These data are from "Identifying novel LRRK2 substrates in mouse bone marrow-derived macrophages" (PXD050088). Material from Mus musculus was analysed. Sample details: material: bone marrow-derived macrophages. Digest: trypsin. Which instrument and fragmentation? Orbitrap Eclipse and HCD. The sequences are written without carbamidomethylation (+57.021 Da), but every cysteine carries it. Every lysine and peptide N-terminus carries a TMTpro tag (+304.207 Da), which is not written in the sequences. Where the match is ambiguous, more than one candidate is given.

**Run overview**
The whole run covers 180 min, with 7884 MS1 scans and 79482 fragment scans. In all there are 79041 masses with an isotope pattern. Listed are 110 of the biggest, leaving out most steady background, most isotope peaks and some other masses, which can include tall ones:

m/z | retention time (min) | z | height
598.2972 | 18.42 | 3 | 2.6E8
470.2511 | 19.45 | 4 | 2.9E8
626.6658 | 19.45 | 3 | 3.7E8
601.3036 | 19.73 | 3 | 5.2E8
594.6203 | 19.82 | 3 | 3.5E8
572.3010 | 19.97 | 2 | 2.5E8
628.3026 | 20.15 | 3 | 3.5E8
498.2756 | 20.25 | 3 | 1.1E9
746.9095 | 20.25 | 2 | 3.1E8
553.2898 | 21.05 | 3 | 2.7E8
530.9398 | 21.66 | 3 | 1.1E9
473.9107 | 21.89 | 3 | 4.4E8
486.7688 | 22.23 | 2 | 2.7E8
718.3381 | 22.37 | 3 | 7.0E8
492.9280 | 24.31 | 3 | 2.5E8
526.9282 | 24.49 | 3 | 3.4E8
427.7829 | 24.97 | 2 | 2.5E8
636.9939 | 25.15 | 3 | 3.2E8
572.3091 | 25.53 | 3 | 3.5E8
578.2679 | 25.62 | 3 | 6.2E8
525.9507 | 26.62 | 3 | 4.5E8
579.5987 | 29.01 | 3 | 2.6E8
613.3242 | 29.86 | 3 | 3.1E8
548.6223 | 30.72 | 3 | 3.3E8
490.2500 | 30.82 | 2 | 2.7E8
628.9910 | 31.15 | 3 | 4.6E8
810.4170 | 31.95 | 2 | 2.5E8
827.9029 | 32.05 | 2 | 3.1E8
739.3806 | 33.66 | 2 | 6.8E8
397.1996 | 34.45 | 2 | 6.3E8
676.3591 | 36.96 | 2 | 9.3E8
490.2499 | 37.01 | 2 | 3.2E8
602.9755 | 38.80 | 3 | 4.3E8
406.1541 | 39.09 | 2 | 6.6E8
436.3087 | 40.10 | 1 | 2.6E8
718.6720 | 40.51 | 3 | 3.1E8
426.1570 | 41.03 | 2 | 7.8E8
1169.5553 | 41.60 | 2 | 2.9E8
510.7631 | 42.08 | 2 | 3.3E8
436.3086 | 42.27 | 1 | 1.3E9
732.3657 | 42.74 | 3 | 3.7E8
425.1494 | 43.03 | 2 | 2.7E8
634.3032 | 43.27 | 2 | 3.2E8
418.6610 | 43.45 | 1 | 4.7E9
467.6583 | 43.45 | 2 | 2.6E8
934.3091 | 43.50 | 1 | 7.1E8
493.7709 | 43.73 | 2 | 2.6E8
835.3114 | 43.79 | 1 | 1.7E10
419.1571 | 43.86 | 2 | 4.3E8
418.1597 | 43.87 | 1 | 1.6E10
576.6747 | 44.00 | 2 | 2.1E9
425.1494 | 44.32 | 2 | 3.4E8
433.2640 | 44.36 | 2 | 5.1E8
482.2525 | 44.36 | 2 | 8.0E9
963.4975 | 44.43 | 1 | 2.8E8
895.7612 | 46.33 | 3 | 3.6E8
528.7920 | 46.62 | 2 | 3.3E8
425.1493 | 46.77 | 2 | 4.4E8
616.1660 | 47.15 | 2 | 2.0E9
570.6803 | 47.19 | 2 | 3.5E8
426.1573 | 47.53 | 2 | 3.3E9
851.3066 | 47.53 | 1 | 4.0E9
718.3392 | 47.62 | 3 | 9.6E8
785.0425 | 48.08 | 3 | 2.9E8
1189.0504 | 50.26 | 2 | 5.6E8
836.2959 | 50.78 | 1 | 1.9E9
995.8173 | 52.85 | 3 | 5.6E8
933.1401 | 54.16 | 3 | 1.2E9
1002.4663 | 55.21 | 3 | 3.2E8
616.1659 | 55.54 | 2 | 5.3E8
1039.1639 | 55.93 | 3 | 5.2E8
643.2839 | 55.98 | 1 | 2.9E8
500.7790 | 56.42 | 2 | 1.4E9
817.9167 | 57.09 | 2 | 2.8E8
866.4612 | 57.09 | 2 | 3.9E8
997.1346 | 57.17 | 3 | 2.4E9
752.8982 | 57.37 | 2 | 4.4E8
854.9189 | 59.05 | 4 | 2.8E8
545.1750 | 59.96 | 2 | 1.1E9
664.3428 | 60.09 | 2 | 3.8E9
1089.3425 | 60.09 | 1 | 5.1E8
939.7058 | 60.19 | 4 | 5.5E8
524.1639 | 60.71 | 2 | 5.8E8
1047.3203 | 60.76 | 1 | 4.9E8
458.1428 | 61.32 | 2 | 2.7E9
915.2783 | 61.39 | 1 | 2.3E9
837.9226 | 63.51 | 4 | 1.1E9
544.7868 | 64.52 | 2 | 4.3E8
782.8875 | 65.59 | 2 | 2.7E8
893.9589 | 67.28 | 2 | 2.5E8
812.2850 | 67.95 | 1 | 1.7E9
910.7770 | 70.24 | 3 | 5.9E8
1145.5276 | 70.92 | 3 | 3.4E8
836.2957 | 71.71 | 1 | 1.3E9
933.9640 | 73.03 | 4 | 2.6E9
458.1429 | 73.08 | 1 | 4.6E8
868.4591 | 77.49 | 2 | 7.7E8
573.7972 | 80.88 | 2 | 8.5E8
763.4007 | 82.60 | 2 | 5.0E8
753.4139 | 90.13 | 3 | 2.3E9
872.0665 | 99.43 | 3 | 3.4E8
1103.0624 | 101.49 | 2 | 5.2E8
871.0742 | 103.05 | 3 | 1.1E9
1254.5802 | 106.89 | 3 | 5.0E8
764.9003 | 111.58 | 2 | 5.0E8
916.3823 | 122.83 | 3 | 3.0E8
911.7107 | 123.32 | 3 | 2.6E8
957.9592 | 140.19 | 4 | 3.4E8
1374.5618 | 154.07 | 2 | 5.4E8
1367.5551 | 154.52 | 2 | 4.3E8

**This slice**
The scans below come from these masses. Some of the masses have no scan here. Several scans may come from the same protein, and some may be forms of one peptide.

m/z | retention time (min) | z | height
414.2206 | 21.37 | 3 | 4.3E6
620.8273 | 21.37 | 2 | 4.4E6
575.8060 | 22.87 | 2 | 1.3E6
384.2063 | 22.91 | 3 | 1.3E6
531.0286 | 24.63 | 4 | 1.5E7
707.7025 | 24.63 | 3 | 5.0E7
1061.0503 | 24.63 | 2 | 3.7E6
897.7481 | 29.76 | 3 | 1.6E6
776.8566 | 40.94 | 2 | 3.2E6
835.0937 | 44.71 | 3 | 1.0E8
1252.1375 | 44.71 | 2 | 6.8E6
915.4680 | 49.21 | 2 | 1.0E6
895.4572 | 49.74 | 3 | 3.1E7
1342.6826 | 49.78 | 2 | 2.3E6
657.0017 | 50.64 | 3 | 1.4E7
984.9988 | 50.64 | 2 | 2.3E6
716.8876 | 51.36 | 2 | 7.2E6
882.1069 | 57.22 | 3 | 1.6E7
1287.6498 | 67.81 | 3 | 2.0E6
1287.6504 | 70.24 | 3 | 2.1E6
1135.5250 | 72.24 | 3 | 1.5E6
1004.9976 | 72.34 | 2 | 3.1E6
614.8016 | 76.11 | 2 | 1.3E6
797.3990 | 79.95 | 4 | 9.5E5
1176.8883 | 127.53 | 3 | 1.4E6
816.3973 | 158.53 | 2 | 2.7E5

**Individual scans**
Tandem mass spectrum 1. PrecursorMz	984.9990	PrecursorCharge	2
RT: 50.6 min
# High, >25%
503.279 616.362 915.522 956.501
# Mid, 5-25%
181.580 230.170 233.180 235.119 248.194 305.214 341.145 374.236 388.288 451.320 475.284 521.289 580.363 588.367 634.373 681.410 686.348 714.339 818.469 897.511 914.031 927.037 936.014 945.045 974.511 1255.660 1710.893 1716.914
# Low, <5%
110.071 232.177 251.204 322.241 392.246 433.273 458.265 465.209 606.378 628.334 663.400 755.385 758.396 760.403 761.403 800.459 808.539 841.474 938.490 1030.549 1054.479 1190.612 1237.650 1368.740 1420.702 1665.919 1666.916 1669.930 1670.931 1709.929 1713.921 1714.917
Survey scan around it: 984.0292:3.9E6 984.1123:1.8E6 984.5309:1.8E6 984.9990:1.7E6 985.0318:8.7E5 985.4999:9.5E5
Ions assigned:
110.071 → imm(H)
235.119 → internal PH
305.214 → intact tag
341.145 → internal PQD
451.320 → y1
458.265 → y5++
465.209 → internal PHTE
503.279 → b2-H3PO4
580.363 → y2
616.362 → b3-H3PO4
628.334 → y8++
663.400 → y3-H2O
681.410 → y3
686.348 → a3
714.339 → b3
800.459 → y4-H2O
818.469 → y4
841.474 → b5-H3PO4
897.511 → y5-H2O
915.522 → y5
936.014 → prec-H3PO4++
956.501 → b6-H3PO4
1030.549 → y6
1054.479 → b6
1190.612 → b8-H3PO4
1237.650 → y8-H2O
1255.660 → y8
1368.740 → y9
1420.702 → b10-H3PO4
First choice: S(+79.97)ELPQDPHTEK (prob. 0.99)

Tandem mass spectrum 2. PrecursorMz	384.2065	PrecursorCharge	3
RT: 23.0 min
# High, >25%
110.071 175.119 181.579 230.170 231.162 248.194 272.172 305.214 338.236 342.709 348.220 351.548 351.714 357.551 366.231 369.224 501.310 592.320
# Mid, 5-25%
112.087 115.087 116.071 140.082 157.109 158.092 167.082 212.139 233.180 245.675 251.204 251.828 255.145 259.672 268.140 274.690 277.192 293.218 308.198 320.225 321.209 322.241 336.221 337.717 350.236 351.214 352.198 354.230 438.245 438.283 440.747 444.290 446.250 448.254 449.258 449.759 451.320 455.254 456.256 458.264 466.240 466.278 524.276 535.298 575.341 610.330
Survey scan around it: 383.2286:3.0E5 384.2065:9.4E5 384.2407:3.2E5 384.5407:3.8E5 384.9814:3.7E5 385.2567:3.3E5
Ions assigned:
112.087 → imm(R-NH3)
157.109 → y1-H2O
158.092 → y1-NH3
175.119 → y1
231.162 → b1++
255.145 → y2-NH3
259.672 → b2++
272.172 → y2
305.214 → intact tag
308.198 → b3++
342.709 → b4-H3PO4++
351.214 → y3-H2O
351.548 → prec-H3PO4+++
352.198 → y3-NH3
369.224 → y3
438.245 → y4-H3PO4
501.310 → b2-NH3
535.298 → y5-H3PO4
592.320 → y6-H3PO4
First choice: RGPS(+79.97)PPR (prob. 0.99)

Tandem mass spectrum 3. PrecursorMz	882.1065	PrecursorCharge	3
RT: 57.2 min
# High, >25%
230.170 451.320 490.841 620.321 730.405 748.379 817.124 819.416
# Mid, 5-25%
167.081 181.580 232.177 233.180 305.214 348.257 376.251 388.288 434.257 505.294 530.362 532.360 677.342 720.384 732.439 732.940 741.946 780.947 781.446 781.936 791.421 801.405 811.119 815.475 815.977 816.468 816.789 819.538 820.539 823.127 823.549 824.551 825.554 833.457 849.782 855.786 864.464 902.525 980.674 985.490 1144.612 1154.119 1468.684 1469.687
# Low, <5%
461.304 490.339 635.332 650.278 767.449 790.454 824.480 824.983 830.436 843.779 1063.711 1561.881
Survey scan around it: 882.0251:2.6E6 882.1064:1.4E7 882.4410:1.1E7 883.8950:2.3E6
Ions assigned:
305.214 → intact tag
348.257 → a1
376.251 → b1
451.320 → y1
490.841 → y3++
505.294 → b2
530.362 → internal PK
532.360 → y4-H3PO4++
620.321 → b3
677.342 → b4
720.384 → a5
732.439 → y8-H3PO4++
732.940 → y8-H3PO4++ iso1
748.379 → b5
791.421 → a6
801.405 → b6-H2O
819.416 → b6
864.464 → y10-H3PO4++
980.674 → y3
985.490 → b8-H3PO4
1063.711 → y4-H3PO4
First choice: AEDGAAPS(+79.97)PSSET(+79.97)PKK (prob. 0.95)

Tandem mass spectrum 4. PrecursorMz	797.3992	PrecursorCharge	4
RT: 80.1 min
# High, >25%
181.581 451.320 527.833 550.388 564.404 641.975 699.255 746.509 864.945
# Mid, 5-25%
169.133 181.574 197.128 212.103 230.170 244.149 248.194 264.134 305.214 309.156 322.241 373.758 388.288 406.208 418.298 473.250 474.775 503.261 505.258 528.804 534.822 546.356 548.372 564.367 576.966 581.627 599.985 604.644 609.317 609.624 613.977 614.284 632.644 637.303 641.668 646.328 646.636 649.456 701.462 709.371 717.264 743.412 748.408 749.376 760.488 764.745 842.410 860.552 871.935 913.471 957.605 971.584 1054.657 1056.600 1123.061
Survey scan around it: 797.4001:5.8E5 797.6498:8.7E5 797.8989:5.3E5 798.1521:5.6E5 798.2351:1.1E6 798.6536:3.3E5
Ions assigned: none made
First choice: none found

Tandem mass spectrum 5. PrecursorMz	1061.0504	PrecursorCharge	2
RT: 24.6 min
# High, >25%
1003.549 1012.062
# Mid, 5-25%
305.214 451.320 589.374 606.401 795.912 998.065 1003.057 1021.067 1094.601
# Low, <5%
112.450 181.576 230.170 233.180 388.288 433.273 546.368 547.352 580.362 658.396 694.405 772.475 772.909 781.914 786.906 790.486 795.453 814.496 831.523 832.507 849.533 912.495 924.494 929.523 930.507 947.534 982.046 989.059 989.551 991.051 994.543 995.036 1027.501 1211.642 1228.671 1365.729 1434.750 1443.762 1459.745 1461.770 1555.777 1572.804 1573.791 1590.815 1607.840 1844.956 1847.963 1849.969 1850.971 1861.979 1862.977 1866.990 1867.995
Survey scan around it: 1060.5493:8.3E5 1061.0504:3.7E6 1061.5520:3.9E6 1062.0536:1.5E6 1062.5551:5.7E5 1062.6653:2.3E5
Ions assigned:
305.214 → intact tag
433.273 → b1
451.320 → y1
580.362 → y2
589.374 → b2
658.396 → b3-H3PO4
694.405 → y3
786.906 → b11-H3PO4++
795.453 → y4
814.496 → b4-H3PO4
924.494 → y5
929.523 → b5-H3PO4
1012.062 → prec-H3PO4++
1027.501 → b5
1094.601 → y7
1228.671 → b8-H3PO4
1365.729 → y9
1434.750 → y10-H3PO4
1443.762 → b10-H3PO4
1572.804 → b11-H3PO4
First choice: QRS(+79.97)RDAVETNEK (prob. 0.99)

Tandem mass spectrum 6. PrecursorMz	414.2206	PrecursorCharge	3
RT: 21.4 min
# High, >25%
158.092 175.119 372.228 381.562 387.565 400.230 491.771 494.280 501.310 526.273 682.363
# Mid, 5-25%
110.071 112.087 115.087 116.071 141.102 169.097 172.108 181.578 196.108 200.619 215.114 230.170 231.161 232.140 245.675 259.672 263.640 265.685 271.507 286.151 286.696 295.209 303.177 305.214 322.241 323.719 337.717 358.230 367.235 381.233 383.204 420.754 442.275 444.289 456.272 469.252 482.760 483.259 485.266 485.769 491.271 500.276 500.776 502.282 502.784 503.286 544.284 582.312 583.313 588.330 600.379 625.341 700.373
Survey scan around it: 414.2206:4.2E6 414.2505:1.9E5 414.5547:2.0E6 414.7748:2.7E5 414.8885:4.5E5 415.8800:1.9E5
Ions assigned:
112.087 → imm(R-NH3)
141.102 → internal PA-CO
158.092 → y1-NH3
169.097 → internal PA
175.119 → y1
200.619 → y4++
215.114 → y2-NH3
231.161 → b1++
232.140 → y2
259.672 → b2++
263.640 → y6-H3PO4++
286.151 → y3-NH3
303.177 → y3
305.214 → intact tag
337.717 → b4++
372.228 → b5-H3PO4++
381.562 → prec-H3PO4+++
383.204 → y4-NH3
400.230 → y4
420.754 → b6-H3PO4++
456.272 → b7-H3PO4++
469.252 → y5-H3PO4
501.310 → b2-NH3
526.273 → y6-H3PO4
600.379 → b3-NH3
625.341 → y7-H3PO4
682.363 → y8-H3PO4
First choice: RGVGS(+79.97)PAGR (prob. 0.99)

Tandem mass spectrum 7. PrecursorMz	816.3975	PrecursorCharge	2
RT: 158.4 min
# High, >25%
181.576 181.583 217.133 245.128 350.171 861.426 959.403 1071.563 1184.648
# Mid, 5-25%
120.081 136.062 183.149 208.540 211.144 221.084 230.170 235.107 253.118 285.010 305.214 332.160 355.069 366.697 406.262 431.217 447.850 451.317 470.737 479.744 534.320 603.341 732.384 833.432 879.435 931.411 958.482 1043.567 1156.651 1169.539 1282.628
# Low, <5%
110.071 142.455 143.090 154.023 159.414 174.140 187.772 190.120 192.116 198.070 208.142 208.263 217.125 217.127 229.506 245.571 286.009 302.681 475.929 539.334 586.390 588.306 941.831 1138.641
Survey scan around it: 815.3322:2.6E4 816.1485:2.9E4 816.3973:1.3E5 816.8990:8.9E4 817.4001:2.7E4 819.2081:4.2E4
Ions assigned:
120.081 → imm(F)
183.149 → internal PL-CO
211.144 → internal PL
217.133 → internal PF-CO
235.107 → y2-H2O
245.128 → internal PF
253.118 → y2
305.214 → intact tag
332.160 → y3-H2O
350.171 → y3
406.262 → b1
534.320 → b2
603.341 → b3-H3PO4
732.384 → b4-H3PO4
861.426 → b5-H3PO4
931.411 → a5
958.482 → b6-H3PO4
959.403 → b5
1071.563 → b7-H3PO4
1169.539 → b7
1184.648 → b8-H3PO4
1282.628 → b8
First choice: TQS(+79.97)EEPLLPFS (prob. 0.99)

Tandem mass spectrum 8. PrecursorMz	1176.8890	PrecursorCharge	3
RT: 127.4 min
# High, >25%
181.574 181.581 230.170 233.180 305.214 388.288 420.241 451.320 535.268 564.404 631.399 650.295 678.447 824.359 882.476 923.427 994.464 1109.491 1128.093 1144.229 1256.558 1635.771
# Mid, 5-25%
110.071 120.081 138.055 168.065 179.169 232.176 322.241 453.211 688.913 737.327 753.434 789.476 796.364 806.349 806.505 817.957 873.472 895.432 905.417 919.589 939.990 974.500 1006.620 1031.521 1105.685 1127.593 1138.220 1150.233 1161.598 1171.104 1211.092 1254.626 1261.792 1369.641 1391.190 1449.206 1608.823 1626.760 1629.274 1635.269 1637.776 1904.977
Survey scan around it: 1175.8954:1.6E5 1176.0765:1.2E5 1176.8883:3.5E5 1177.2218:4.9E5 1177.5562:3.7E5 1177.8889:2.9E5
Ions assigned:
120.081 → imm(F)
305.214 → intact tag
420.241 → b1
451.320 → y1
535.268 → b2
564.404 → y2
631.399 → y8++
650.295 → b3
678.447 → y3
688.913 → y9++
737.327 → b4
753.434 → y10++
789.476 → y4-NH3
796.364 → a5
806.349 → b5-H2O
806.505 → y4
817.957 → y11++
824.359 → b5
873.472 → y12-H2O++
882.476 → y12++
895.432 → a6
905.417 → b6-H2O
919.589 → y5
923.427 → b6
939.990 → y13++
974.500 → y14-H3PO4++
994.464 → b7
1006.620 → y6
1031.521 → y15-H3PO4++
1105.685 → y7
1109.491 → b8
1144.229 → prec-H3PO4+++
1161.598 → y17-H3PO4++
1254.626 → y19-H3PO4++
1256.558 → b9
1261.792 → y8
1369.641 → b10
1391.190 → y22-H3PO4++
First choice: DDDSSVADFLNS(+79.97)DEEEDRVSLQNLK (prob. 0.99)

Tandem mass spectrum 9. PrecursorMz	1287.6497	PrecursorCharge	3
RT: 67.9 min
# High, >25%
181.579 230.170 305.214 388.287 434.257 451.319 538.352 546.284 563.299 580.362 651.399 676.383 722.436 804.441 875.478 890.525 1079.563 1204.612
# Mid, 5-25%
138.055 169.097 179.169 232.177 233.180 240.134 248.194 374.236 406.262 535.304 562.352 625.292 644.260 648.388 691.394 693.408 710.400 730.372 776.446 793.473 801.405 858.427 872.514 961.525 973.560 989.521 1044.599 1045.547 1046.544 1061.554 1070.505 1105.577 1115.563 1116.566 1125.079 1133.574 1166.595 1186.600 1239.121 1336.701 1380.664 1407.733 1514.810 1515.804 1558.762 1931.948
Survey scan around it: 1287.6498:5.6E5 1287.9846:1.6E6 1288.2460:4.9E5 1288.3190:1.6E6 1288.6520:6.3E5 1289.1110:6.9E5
Ions assigned:
169.097 → internal AP
240.134 → internal APA
305.214 → intact tag
406.262 → a1
434.257 → b1
451.319 → y1
535.304 → a2
562.352 → y2-H2O
563.299 → b2
580.362 → y2
648.388 → a3
651.399 → y3
676.383 → b3
691.394 → internal KEE
722.436 → y4
776.446 → y5-NH3
793.473 → y5
804.441 → b4
872.514 → y6-H2O
875.478 → b5
890.525 → y6
961.525 → a6
973.560 → y7-H3PO4
989.521 → b6
1044.599 → y8-H3PO4
1046.544 → b7
1105.577 → a8
1115.563 → b8-H2O
1116.566 → b8-H2O iso1
1125.079 → b16++
1133.574 → b8
1186.600 → b9-H2O
1204.612 → b9
1514.810 → y14-H3PO4
1515.804 → y14-H3PO4 iso1
1558.762 → b13
First choice: EELQANGSAPAADKEEPASGSAAT(+79.97)PAAAEK (prob. 0.95)

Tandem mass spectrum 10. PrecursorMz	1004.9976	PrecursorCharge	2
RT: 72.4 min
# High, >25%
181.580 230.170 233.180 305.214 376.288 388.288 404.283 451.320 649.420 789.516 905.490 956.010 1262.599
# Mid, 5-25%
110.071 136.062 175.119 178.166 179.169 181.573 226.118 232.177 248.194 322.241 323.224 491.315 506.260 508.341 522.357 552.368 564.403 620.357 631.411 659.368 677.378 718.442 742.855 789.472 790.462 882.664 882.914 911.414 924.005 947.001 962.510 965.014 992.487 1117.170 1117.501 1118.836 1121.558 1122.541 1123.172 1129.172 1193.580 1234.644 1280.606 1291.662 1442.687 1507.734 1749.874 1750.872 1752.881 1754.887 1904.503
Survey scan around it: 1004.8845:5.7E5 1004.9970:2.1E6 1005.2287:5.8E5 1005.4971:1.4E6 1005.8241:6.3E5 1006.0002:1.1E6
Ions assigned:
305.214 → intact tag
376.288 → a1
404.283 → b1
451.320 → y1
491.315 → b2
552.368 → y2
620.357 → b3
631.411 → y3-H2O
649.420 → y3
659.368 → b4-H2O
677.378 → b4
718.442 → y4-H3PO4
789.472 → y5-H3PO4
790.462 → b5
905.490 → b6
956.010 → prec-H3PO4++
962.510 → b7
1121.558 → y8-H3PO4
1122.541 → b8
1193.580 → b9
1234.644 → y9-H3PO4
1262.599 → b10-H3PO4
1291.662 → y10-H3PO4
1507.734 → y12-H3PO4
First choice: VSEGLDGCAS(+79.97)PTK (prob. 0.99)

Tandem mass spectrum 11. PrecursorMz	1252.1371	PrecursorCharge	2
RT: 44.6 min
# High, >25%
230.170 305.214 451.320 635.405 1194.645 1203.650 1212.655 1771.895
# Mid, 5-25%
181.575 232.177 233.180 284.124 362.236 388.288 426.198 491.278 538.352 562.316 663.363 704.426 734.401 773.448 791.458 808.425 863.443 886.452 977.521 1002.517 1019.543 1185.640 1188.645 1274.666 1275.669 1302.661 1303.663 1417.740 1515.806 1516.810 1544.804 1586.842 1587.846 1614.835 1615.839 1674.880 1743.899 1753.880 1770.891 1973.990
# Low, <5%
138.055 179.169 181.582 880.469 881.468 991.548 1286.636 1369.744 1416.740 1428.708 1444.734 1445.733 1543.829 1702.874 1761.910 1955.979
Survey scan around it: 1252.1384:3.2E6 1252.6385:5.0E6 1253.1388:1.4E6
Ions assigned:
284.124 → internal PGE
305.214 → intact tag
362.236 → b1
426.198 → internal PGEAA
451.320 → y1
491.278 → b2
538.352 → y2
562.316 → b3
635.405 → y3
663.363 → b4
704.426 → y4-H3PO4
734.401 → b5
791.458 → y5-H3PO4
863.443 → b6
991.548 → a7
1002.517 → b7-NH3
1019.543 → b7
1274.666 → a10
1275.669 → a10 iso1
1302.661 → b10
1303.663 → b10 iso1
1416.740 → a12
1417.740 → a12 iso1
1444.734 → b12
1445.733 → b12 iso1
1586.842 → a14
1614.835 → b14
1615.839 → b14 iso1
1770.891 → b16-H3PO4
First choice: GEATAERPGEAAVASS(+79.97)PSK (prob. 0.95)

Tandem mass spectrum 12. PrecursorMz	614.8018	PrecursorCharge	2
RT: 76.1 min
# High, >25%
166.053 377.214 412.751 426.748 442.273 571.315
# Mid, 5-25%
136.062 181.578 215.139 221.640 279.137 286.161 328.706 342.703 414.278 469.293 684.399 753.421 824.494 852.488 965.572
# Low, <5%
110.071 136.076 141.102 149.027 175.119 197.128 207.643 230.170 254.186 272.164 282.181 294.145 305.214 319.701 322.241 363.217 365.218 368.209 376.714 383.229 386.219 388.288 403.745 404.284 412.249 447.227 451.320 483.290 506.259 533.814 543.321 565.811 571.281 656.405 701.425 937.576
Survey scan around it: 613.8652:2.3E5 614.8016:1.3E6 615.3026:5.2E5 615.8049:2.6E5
Ions assigned:
110.071 → imm(H)
166.053 → y1
215.139 → y2-CH4SO
279.137 → y2
305.214 → intact tag
377.214 → b4-H3PO4++
414.278 → a1
426.748 → b5-H3PO4++
442.273 → b1
447.227 → y4-H3PO4
483.290 → b6-H3PO4++
543.321 → a2
565.811 → prec-H3PO4++
571.315 → b2
656.405 → a3
684.399 → b3
753.421 → b4-H3PO4
852.488 → b5-H3PO4
965.572 → b6-H3PO4
First choice: HELS(+79.97)VIM(+15.99) (prob. 0.50); alternatively HELS(+79.97)VLM(+15.99) (prob. 0.50)
The I/L forms fit the peaks equally well.

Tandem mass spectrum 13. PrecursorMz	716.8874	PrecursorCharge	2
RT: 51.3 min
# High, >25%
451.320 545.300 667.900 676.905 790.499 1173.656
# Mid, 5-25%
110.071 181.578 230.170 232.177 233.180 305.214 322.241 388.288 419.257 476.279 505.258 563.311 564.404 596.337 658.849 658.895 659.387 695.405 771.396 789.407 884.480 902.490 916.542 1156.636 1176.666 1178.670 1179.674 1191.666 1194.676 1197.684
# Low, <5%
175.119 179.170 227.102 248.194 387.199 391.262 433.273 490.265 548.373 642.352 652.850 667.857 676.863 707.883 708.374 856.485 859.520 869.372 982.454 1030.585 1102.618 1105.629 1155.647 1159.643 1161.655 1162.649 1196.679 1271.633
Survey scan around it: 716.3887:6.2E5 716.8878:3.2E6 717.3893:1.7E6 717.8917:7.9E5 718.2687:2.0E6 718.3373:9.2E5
Ions assigned:
227.102 → internal PE
305.214 → intact tag
391.262 → a1
419.257 → b1
451.320 → y1
476.279 → b2
545.300 → b3-H3PO4
564.404 → y2
642.352 → b4-H3PO4
667.900 → prec-H3PO4++
707.883 → prec-H2O++
708.374 → prec-NH3++
771.396 → b5-H3PO4
790.499 → y4
859.520 → y5-H3PO4
869.372 → b5
884.480 → b6-H3PO4
916.542 → y6-H3PO4
982.454 → b6
First choice: NGS(+79.97)PEIK (prob. 0.99)

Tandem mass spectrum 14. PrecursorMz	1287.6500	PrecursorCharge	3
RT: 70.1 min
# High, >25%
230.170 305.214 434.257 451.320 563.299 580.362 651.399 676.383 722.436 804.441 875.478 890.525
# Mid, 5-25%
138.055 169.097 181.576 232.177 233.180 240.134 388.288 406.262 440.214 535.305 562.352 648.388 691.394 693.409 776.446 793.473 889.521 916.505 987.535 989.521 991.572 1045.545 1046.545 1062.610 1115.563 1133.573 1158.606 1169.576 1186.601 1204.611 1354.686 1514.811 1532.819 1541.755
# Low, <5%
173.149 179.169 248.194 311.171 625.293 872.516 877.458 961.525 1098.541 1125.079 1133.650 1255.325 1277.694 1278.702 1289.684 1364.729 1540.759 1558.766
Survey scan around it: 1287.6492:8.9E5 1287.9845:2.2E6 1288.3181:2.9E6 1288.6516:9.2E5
The same precursor as scan 9, but 2 min later. A modification may sit on another residue here, which would move the fragments between the two sites. Shared peaks include scan 9's b13, b16++, y1, y2, y3, y4, y5 and y6.
Ions assigned:
169.097 → internal AP
240.134 → internal APA
305.214 → intact tag
311.171 → internal APAA
406.262 → a1
434.257 → b1
440.214 → internal PAAAE
451.320 → y1
535.305 → a2
562.352 → y2-H2O
563.299 → b2
580.362 → y2
648.388 → a3
651.399 → y3
676.383 → b3
691.394 → internal KEE
722.436 → y4
776.446 → y5-NH3
793.473 → y5
804.441 → b4
872.516 → y6-H2O
875.478 → b5
890.525 → y6
916.505 → internal PAADKE
961.525 → a6
989.521 → b6
991.572 → y7
1046.545 → b7
1062.610 → y8
1115.563 → b8-H2O
1125.079 → b16++
1133.573 → b8
1133.650 → y9
1186.601 → b9-H2O
1204.611 → b9
1277.694 → y11
1278.702 → y11 iso1
1354.686 → b11-H2O
1514.811 → y14-H3PO4
1540.759 → b13-H2O
1541.755 → b13-H2O iso1
1558.766 → b13
First choice: EELQANGSAPAADKEEPAS(+79.97)GSAATPAAAEK (prob. 0.85); alternatively EELQANGSAPAADKEEPASGS(+79.97)AATPAAAEK (prob. 0.15)
Too few site-determining ions to place the modification firmly.

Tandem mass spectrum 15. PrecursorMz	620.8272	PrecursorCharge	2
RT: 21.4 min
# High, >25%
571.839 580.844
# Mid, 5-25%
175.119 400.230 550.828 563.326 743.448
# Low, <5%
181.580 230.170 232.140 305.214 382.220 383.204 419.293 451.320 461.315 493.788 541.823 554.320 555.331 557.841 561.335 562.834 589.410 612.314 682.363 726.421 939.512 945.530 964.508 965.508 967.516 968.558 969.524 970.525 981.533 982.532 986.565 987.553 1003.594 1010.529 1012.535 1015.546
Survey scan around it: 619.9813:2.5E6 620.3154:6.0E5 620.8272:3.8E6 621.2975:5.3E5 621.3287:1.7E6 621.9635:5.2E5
The same neutral mass as scan 6, in a different charge state and at about the same time. The peaks in common include scan 6's y1, y2 and y4.
Ions assigned:
175.119 → y1
232.140 → y2
305.214 → intact tag
382.220 → y4-H2O
383.204 → y4-NH3
400.230 → y4
461.315 → b1
571.839 → prec-H3PO4++
589.410 → a3
612.314 → prec-NH3++
682.363 → y8-H3PO4
743.448 → b5-H3PO4
968.558 → b8-H3PO4
First choice: RGVGS(+79.97)PAGR (prob. 0.99)

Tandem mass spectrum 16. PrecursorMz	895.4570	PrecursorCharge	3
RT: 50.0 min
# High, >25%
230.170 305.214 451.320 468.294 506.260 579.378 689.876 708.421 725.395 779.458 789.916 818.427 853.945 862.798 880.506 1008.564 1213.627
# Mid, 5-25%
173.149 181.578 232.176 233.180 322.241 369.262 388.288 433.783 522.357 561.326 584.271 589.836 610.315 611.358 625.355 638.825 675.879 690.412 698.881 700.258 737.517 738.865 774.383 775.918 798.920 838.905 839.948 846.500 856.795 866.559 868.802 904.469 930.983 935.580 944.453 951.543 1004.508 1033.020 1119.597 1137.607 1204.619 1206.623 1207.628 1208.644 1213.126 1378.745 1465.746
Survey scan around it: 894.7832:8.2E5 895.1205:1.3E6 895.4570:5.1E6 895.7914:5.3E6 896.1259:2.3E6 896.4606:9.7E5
Ions assigned:
305.214 → intact tag
369.262 → b1++
433.783 → b2++
451.320 → y1
468.294 → b3-H3PO4++
522.357 → y2
561.326 → b5-H3PO4++
579.378 → y3
589.836 → b6-H3PO4++
610.315 → b5++
625.355 → b7-H3PO4++
638.825 → b6++
689.876 → b8-H3PO4++
690.412 → y4-H2O
708.421 → y4
725.395 → b9-H3PO4++
737.517 → b1
738.865 → b8++
774.383 → b9++
779.458 → y5
789.916 → b10-H3PO4++
818.427 → b11-H3PO4++
838.905 → b10++
853.945 → b12-H3PO4++
862.798 → prec-H3PO4+++
866.559 → b2
880.506 → y6
904.469 → b13-H3PO4++
935.580 → b3-H3PO4
944.453 → b13-H2O++
951.543 → y7
1004.508 → b15-H3PO4++
1008.564 → y8
1033.020 → b16-H3PO4++
1119.597 → y9-H2O
1137.607 → y9
1208.644 → y10
1378.745 → b8-H3PO4
1465.746 → y13
First choice: KES(+79.97)GEGAEAEGATAEGAK (prob. 0.99)

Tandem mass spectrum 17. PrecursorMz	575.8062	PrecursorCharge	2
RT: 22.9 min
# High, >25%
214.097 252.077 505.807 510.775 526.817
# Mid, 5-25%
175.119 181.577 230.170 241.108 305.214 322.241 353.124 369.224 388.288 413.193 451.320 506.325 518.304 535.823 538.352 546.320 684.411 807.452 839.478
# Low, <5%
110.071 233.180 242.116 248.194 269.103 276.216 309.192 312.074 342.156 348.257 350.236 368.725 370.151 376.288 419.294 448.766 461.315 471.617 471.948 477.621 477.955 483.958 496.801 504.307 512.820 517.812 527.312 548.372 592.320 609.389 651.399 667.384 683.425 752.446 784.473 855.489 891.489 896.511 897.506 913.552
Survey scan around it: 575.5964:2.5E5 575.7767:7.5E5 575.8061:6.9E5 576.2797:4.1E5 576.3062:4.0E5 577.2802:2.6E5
Ions assigned:
175.119 → y1
305.214 → intact tag
369.224 → y3
461.315 → b1
526.817 → prec-H3PO4++
592.320 → y6-H3PO4
684.411 → b4-H3PO4
First choice: RGPS(+79.97)PPR (prob. 0.85)

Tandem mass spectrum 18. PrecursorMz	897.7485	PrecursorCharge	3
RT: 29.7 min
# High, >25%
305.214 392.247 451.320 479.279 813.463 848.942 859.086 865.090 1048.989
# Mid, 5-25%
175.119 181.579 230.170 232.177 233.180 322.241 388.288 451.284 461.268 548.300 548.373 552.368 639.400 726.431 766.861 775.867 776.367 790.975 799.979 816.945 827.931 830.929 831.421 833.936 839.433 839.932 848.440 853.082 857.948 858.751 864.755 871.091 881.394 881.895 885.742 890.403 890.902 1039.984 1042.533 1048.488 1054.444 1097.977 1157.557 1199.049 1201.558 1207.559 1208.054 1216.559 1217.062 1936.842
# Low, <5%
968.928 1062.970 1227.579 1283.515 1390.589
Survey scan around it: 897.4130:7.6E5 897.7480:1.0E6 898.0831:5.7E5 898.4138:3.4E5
Ions assigned:
305.214 → intact tag
392.247 → b1
451.320 → y1
552.368 → y2
639.400 → y3
726.431 → y4
766.861 → y11-H2O++
775.867 → y11++
813.463 → y5
First choice: SYCCEHDLRADS(+79.97)SSSTK (prob. 0.40); alternatively SY(+79.97)CCEHDLRADSSSSTK (prob. 0.30)
Too few site-determining ions to place the modification firmly.

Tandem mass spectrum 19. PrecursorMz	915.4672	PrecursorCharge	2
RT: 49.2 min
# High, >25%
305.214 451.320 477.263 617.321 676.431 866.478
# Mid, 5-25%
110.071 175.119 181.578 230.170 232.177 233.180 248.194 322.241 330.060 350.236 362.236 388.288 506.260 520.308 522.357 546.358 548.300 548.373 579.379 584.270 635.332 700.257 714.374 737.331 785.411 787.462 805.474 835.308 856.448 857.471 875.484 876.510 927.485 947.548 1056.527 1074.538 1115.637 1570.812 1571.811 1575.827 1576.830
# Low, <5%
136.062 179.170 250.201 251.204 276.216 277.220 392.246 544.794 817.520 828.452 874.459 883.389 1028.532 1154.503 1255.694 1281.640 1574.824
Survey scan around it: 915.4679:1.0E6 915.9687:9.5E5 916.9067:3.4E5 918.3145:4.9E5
Ions assigned:
305.214 → intact tag
362.236 → b1
451.320 → y1
477.263 → b2
520.308 → a3
522.357 → y2
548.300 → b3
579.379 → y3
617.321 → b4-H3PO4
676.431 → y4
714.374 → b5-H3PO4
785.411 → b6-H3PO4
787.462 → y5-H2O
805.474 → y5
856.448 → b7-H3PO4
866.478 → prec-H3PO4++
876.510 → y6
883.389 → b6
927.485 → b8-H3PO4
947.548 → y7
1056.527 → b9-H3PO4
1115.637 → y9
1154.503 → b9
1255.694 → y11-H3PO4
1281.640 → b12-H3PO4
First choice: GDAS(+79.97)PAAAEPGAK (prob. 0.99)

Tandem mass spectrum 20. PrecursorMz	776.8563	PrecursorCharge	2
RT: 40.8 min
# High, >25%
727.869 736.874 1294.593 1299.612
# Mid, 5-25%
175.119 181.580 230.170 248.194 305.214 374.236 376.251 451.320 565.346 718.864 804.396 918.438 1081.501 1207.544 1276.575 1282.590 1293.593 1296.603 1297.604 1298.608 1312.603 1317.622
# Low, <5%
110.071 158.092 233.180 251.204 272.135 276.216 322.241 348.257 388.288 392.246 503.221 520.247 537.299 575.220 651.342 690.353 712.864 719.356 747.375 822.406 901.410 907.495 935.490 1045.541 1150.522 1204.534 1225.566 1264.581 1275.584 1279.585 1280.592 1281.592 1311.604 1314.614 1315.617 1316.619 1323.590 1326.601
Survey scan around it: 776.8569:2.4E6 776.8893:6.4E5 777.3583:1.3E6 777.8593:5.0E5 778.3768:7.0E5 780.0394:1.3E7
Ions assigned:
158.092 → y1-NH3
175.119 → y1
272.135 → y2-NH3
305.214 → intact tag
503.221 → y5-NH3
520.247 → y5
537.299 → b2-H3PO4
651.342 → b3-H3PO4
690.353 → y7
727.869 → prec-H3PO4++
747.375 → y8
804.396 → y9
822.406 → b6-H3PO4
901.410 → y10-NH3
918.438 → y10
935.490 → b7-H3PO4
1081.501 → y11
First choice: S(+79.97)YNGGGIGSSNR (prob. 0.99)

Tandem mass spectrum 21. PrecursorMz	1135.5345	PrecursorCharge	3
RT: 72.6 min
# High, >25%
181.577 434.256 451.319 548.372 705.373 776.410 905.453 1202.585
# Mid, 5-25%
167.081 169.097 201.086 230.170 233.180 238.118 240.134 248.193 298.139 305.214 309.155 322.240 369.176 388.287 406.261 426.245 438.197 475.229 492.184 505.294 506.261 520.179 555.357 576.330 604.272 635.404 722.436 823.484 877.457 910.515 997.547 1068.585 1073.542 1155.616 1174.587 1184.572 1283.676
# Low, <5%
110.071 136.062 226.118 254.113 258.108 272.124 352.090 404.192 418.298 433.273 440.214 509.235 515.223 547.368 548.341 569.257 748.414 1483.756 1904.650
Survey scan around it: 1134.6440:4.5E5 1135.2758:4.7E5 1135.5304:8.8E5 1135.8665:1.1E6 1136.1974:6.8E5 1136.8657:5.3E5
Ions assigned:
169.097 → internal PA
201.086 → internal AE
240.134 → internal PAA
254.113 → internal AAE-H2O
258.108 → internal AEG
272.124 → internal AAE
298.139 → internal AEP
305.214 → intact tag
352.090 → internal PSS(+79.97)
369.176 → internal AEPA
406.261 → a1
434.256 → b1
440.214 → internal PAAEA
451.319 → y1
505.294 → b2
520.179 → internal PSS(+79.97)PA
548.341 → a3
548.372 → y2
569.257 → internal PAAEAE
576.330 → b3
635.404 → y3
705.373 → b4
722.436 → y4
748.414 → a5
776.410 → b5
823.484 → y5
877.457 → a6
905.453 → b6
910.515 → y6
997.547 → y7
1068.585 → y8
1073.542 → b8
1155.616 → y9
1174.587 → a9
1184.572 → b9-H2O
1202.585 → b9
1283.676 → y11
1483.756 → y13
First choice: EAAEAEPAEPSS(+79.97)PAAEAEGASASSTSSPK (prob. 0.80); alternatively EAAEAEPAEPS(+79.97)SPAAEAEGASASSTSSPK (prob. 0.15)
Too few site-determining ions to place the modification firmly.

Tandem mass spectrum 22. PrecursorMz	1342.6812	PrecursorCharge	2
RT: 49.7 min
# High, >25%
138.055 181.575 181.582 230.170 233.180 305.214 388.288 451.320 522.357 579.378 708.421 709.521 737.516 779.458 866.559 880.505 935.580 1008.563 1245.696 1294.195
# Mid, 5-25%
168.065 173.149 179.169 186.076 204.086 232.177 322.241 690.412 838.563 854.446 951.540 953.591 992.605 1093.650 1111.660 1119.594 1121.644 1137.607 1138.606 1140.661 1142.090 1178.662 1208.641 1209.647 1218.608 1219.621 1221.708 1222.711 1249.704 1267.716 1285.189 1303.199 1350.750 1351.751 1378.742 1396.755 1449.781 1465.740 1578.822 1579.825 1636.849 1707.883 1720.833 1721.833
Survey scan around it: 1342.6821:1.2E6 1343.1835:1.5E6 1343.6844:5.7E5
The same neutral mass as scan 16, in a different charge state and at about the same time. Shared peaks include scan 16's y4, y5, y6, y7, y8, y9, y10 and y13.
Ions assigned:
305.214 → intact tag
451.320 → y1
522.357 → y2
579.378 → y3
690.412 → y4-H2O
708.421 → y4
709.521 → a1
737.516 → b1
779.458 → y5
838.563 → a2
866.559 → b2
880.505 → y6
935.580 → b3-H3PO4
951.540 → y7
992.605 → b4-H3PO4
1008.563 → y8
1119.594 → y9-H2O
1121.644 → b5-H3PO4
1137.607 → y9
1138.606 → y9 iso1
1178.662 → b6-H3PO4
1208.641 → y10
1209.647 → y10 iso1
1219.621 → b5
1249.704 → b7-H3PO4
1378.742 → b8-H3PO4
1449.781 → b9-H3PO4
1465.740 → y13
1578.822 → b10-H3PO4
1720.833 → y16-H3PO4
1721.833 → y16-H3PO4 iso1
First choice: KES(+79.97)GEGAEAEGATAEGAK (prob. 0.99)

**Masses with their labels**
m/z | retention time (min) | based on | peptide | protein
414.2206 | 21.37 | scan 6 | RGVGS(+79.97)PAGR | Nsd2
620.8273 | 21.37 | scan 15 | RGVGS(+79.97)PAGR | Nsd2
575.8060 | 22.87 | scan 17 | RGPS(+79.97)PPR | Znf516 (or a close relative)
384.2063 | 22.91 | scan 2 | RGPS(+79.97)PPR | Znf516 (or a close relative)
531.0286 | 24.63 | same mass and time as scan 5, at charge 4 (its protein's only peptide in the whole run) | QRS(+79.97)RDAVETNEK | Btaf1 (rests on one peptide)
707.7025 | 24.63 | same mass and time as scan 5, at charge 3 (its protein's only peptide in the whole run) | QRS(+79.97)RDAVETNEK | Btaf1 (rests on one peptide)
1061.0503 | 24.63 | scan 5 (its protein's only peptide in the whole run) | QRS(+79.97)RDAVETNEK | Btaf1 (rests on one peptide)
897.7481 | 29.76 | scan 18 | SYCCEHDLRADS(+79.97)SSSTK (only a guess) | Nsd2, if the peptide is right
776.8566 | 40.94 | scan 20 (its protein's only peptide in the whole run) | S(+79.97)YNGGGIGSSNR | Clcn5 (rests on one peptide)
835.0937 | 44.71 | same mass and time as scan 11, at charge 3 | GEATAERPGEAAVASS(+79.97)PSK | Marcks
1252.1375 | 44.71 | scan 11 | GEATAERPGEAAVASS(+79.97)PSK | Marcks
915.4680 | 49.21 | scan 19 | GDAS(+79.97)PAAAEPGAK | Marcks
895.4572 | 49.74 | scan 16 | KES(+79.97)GEGAEAEGATAEGAK | Marcks
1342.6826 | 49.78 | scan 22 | KES(+79.97)GEGAEAEGATAEGAK | Marcks
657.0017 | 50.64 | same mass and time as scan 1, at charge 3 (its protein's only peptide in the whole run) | S(+79.97)ELPQDPHTEK | Ppp2r5c (rests on one peptide)
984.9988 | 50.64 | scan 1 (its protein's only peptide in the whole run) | S(+79.97)ELPQDPHTEK | Ppp2r5c (rests on one peptide)
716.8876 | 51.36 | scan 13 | NGS(+79.97)PEIK | Nsd2
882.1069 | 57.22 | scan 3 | AEDGAAPS(+79.97)PSSET(+79.97)PKK | Marcks
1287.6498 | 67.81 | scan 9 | EELQANGSAPAADKEEPASGSAAT(+79.97)PAAAEK | Marcks
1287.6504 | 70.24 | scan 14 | EELQANGSAPAADKEEPAS(+79.97)GSAATPAAAEK (site uncertain) | Marcks
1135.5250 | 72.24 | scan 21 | EAAEAEPAEPSS(+79.97)PAAEAEGASASSTSSPK (site uncertain) | Marcks
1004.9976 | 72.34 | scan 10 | VSEGLDGCAS(+79.97)PTK | Znf516
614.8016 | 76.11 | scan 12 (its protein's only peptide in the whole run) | HELS(+79.97)VIM(+15.99) (I or L uncertain) | Aqp9 (rests on one peptide)
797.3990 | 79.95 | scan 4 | unassigned | -
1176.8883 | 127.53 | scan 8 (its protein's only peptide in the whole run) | DDDSSVADFLNS(+79.97)DEEEDRVSLQNLK | Znhit3 (rests on one peptide)
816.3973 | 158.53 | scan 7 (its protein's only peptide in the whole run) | TQS(+79.97)EEPLLPFS | Plekha3 (rests on one peptide)

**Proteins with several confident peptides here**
- Scans 2, 10 and 17: 2 peptides of Zinc finger protein 516 (Znf516, Q7TSH3). These scans cover residues 13-19 and 107-119 of its 1157 residues. 1 of the peptides could also come from a close relative.
- Scans 3, 9, 11, 14, 16, 19, 21 and 22: 6 peptides of Myristoylated alanine-rich C-kinase substrate (Marcks, P26645). These scans cover residues 12-30, 43-85, 102-146 and 169-186 of its 309 residues.
- Scans 6, 13 and 15: 2 peptides of Histone-lysine N-methyltransferase NSD2 (Nsd2, Q8BVE8). These scans cover residues 119-125 and 433-441 of its 1365 residues. Scan 18 may belong here too.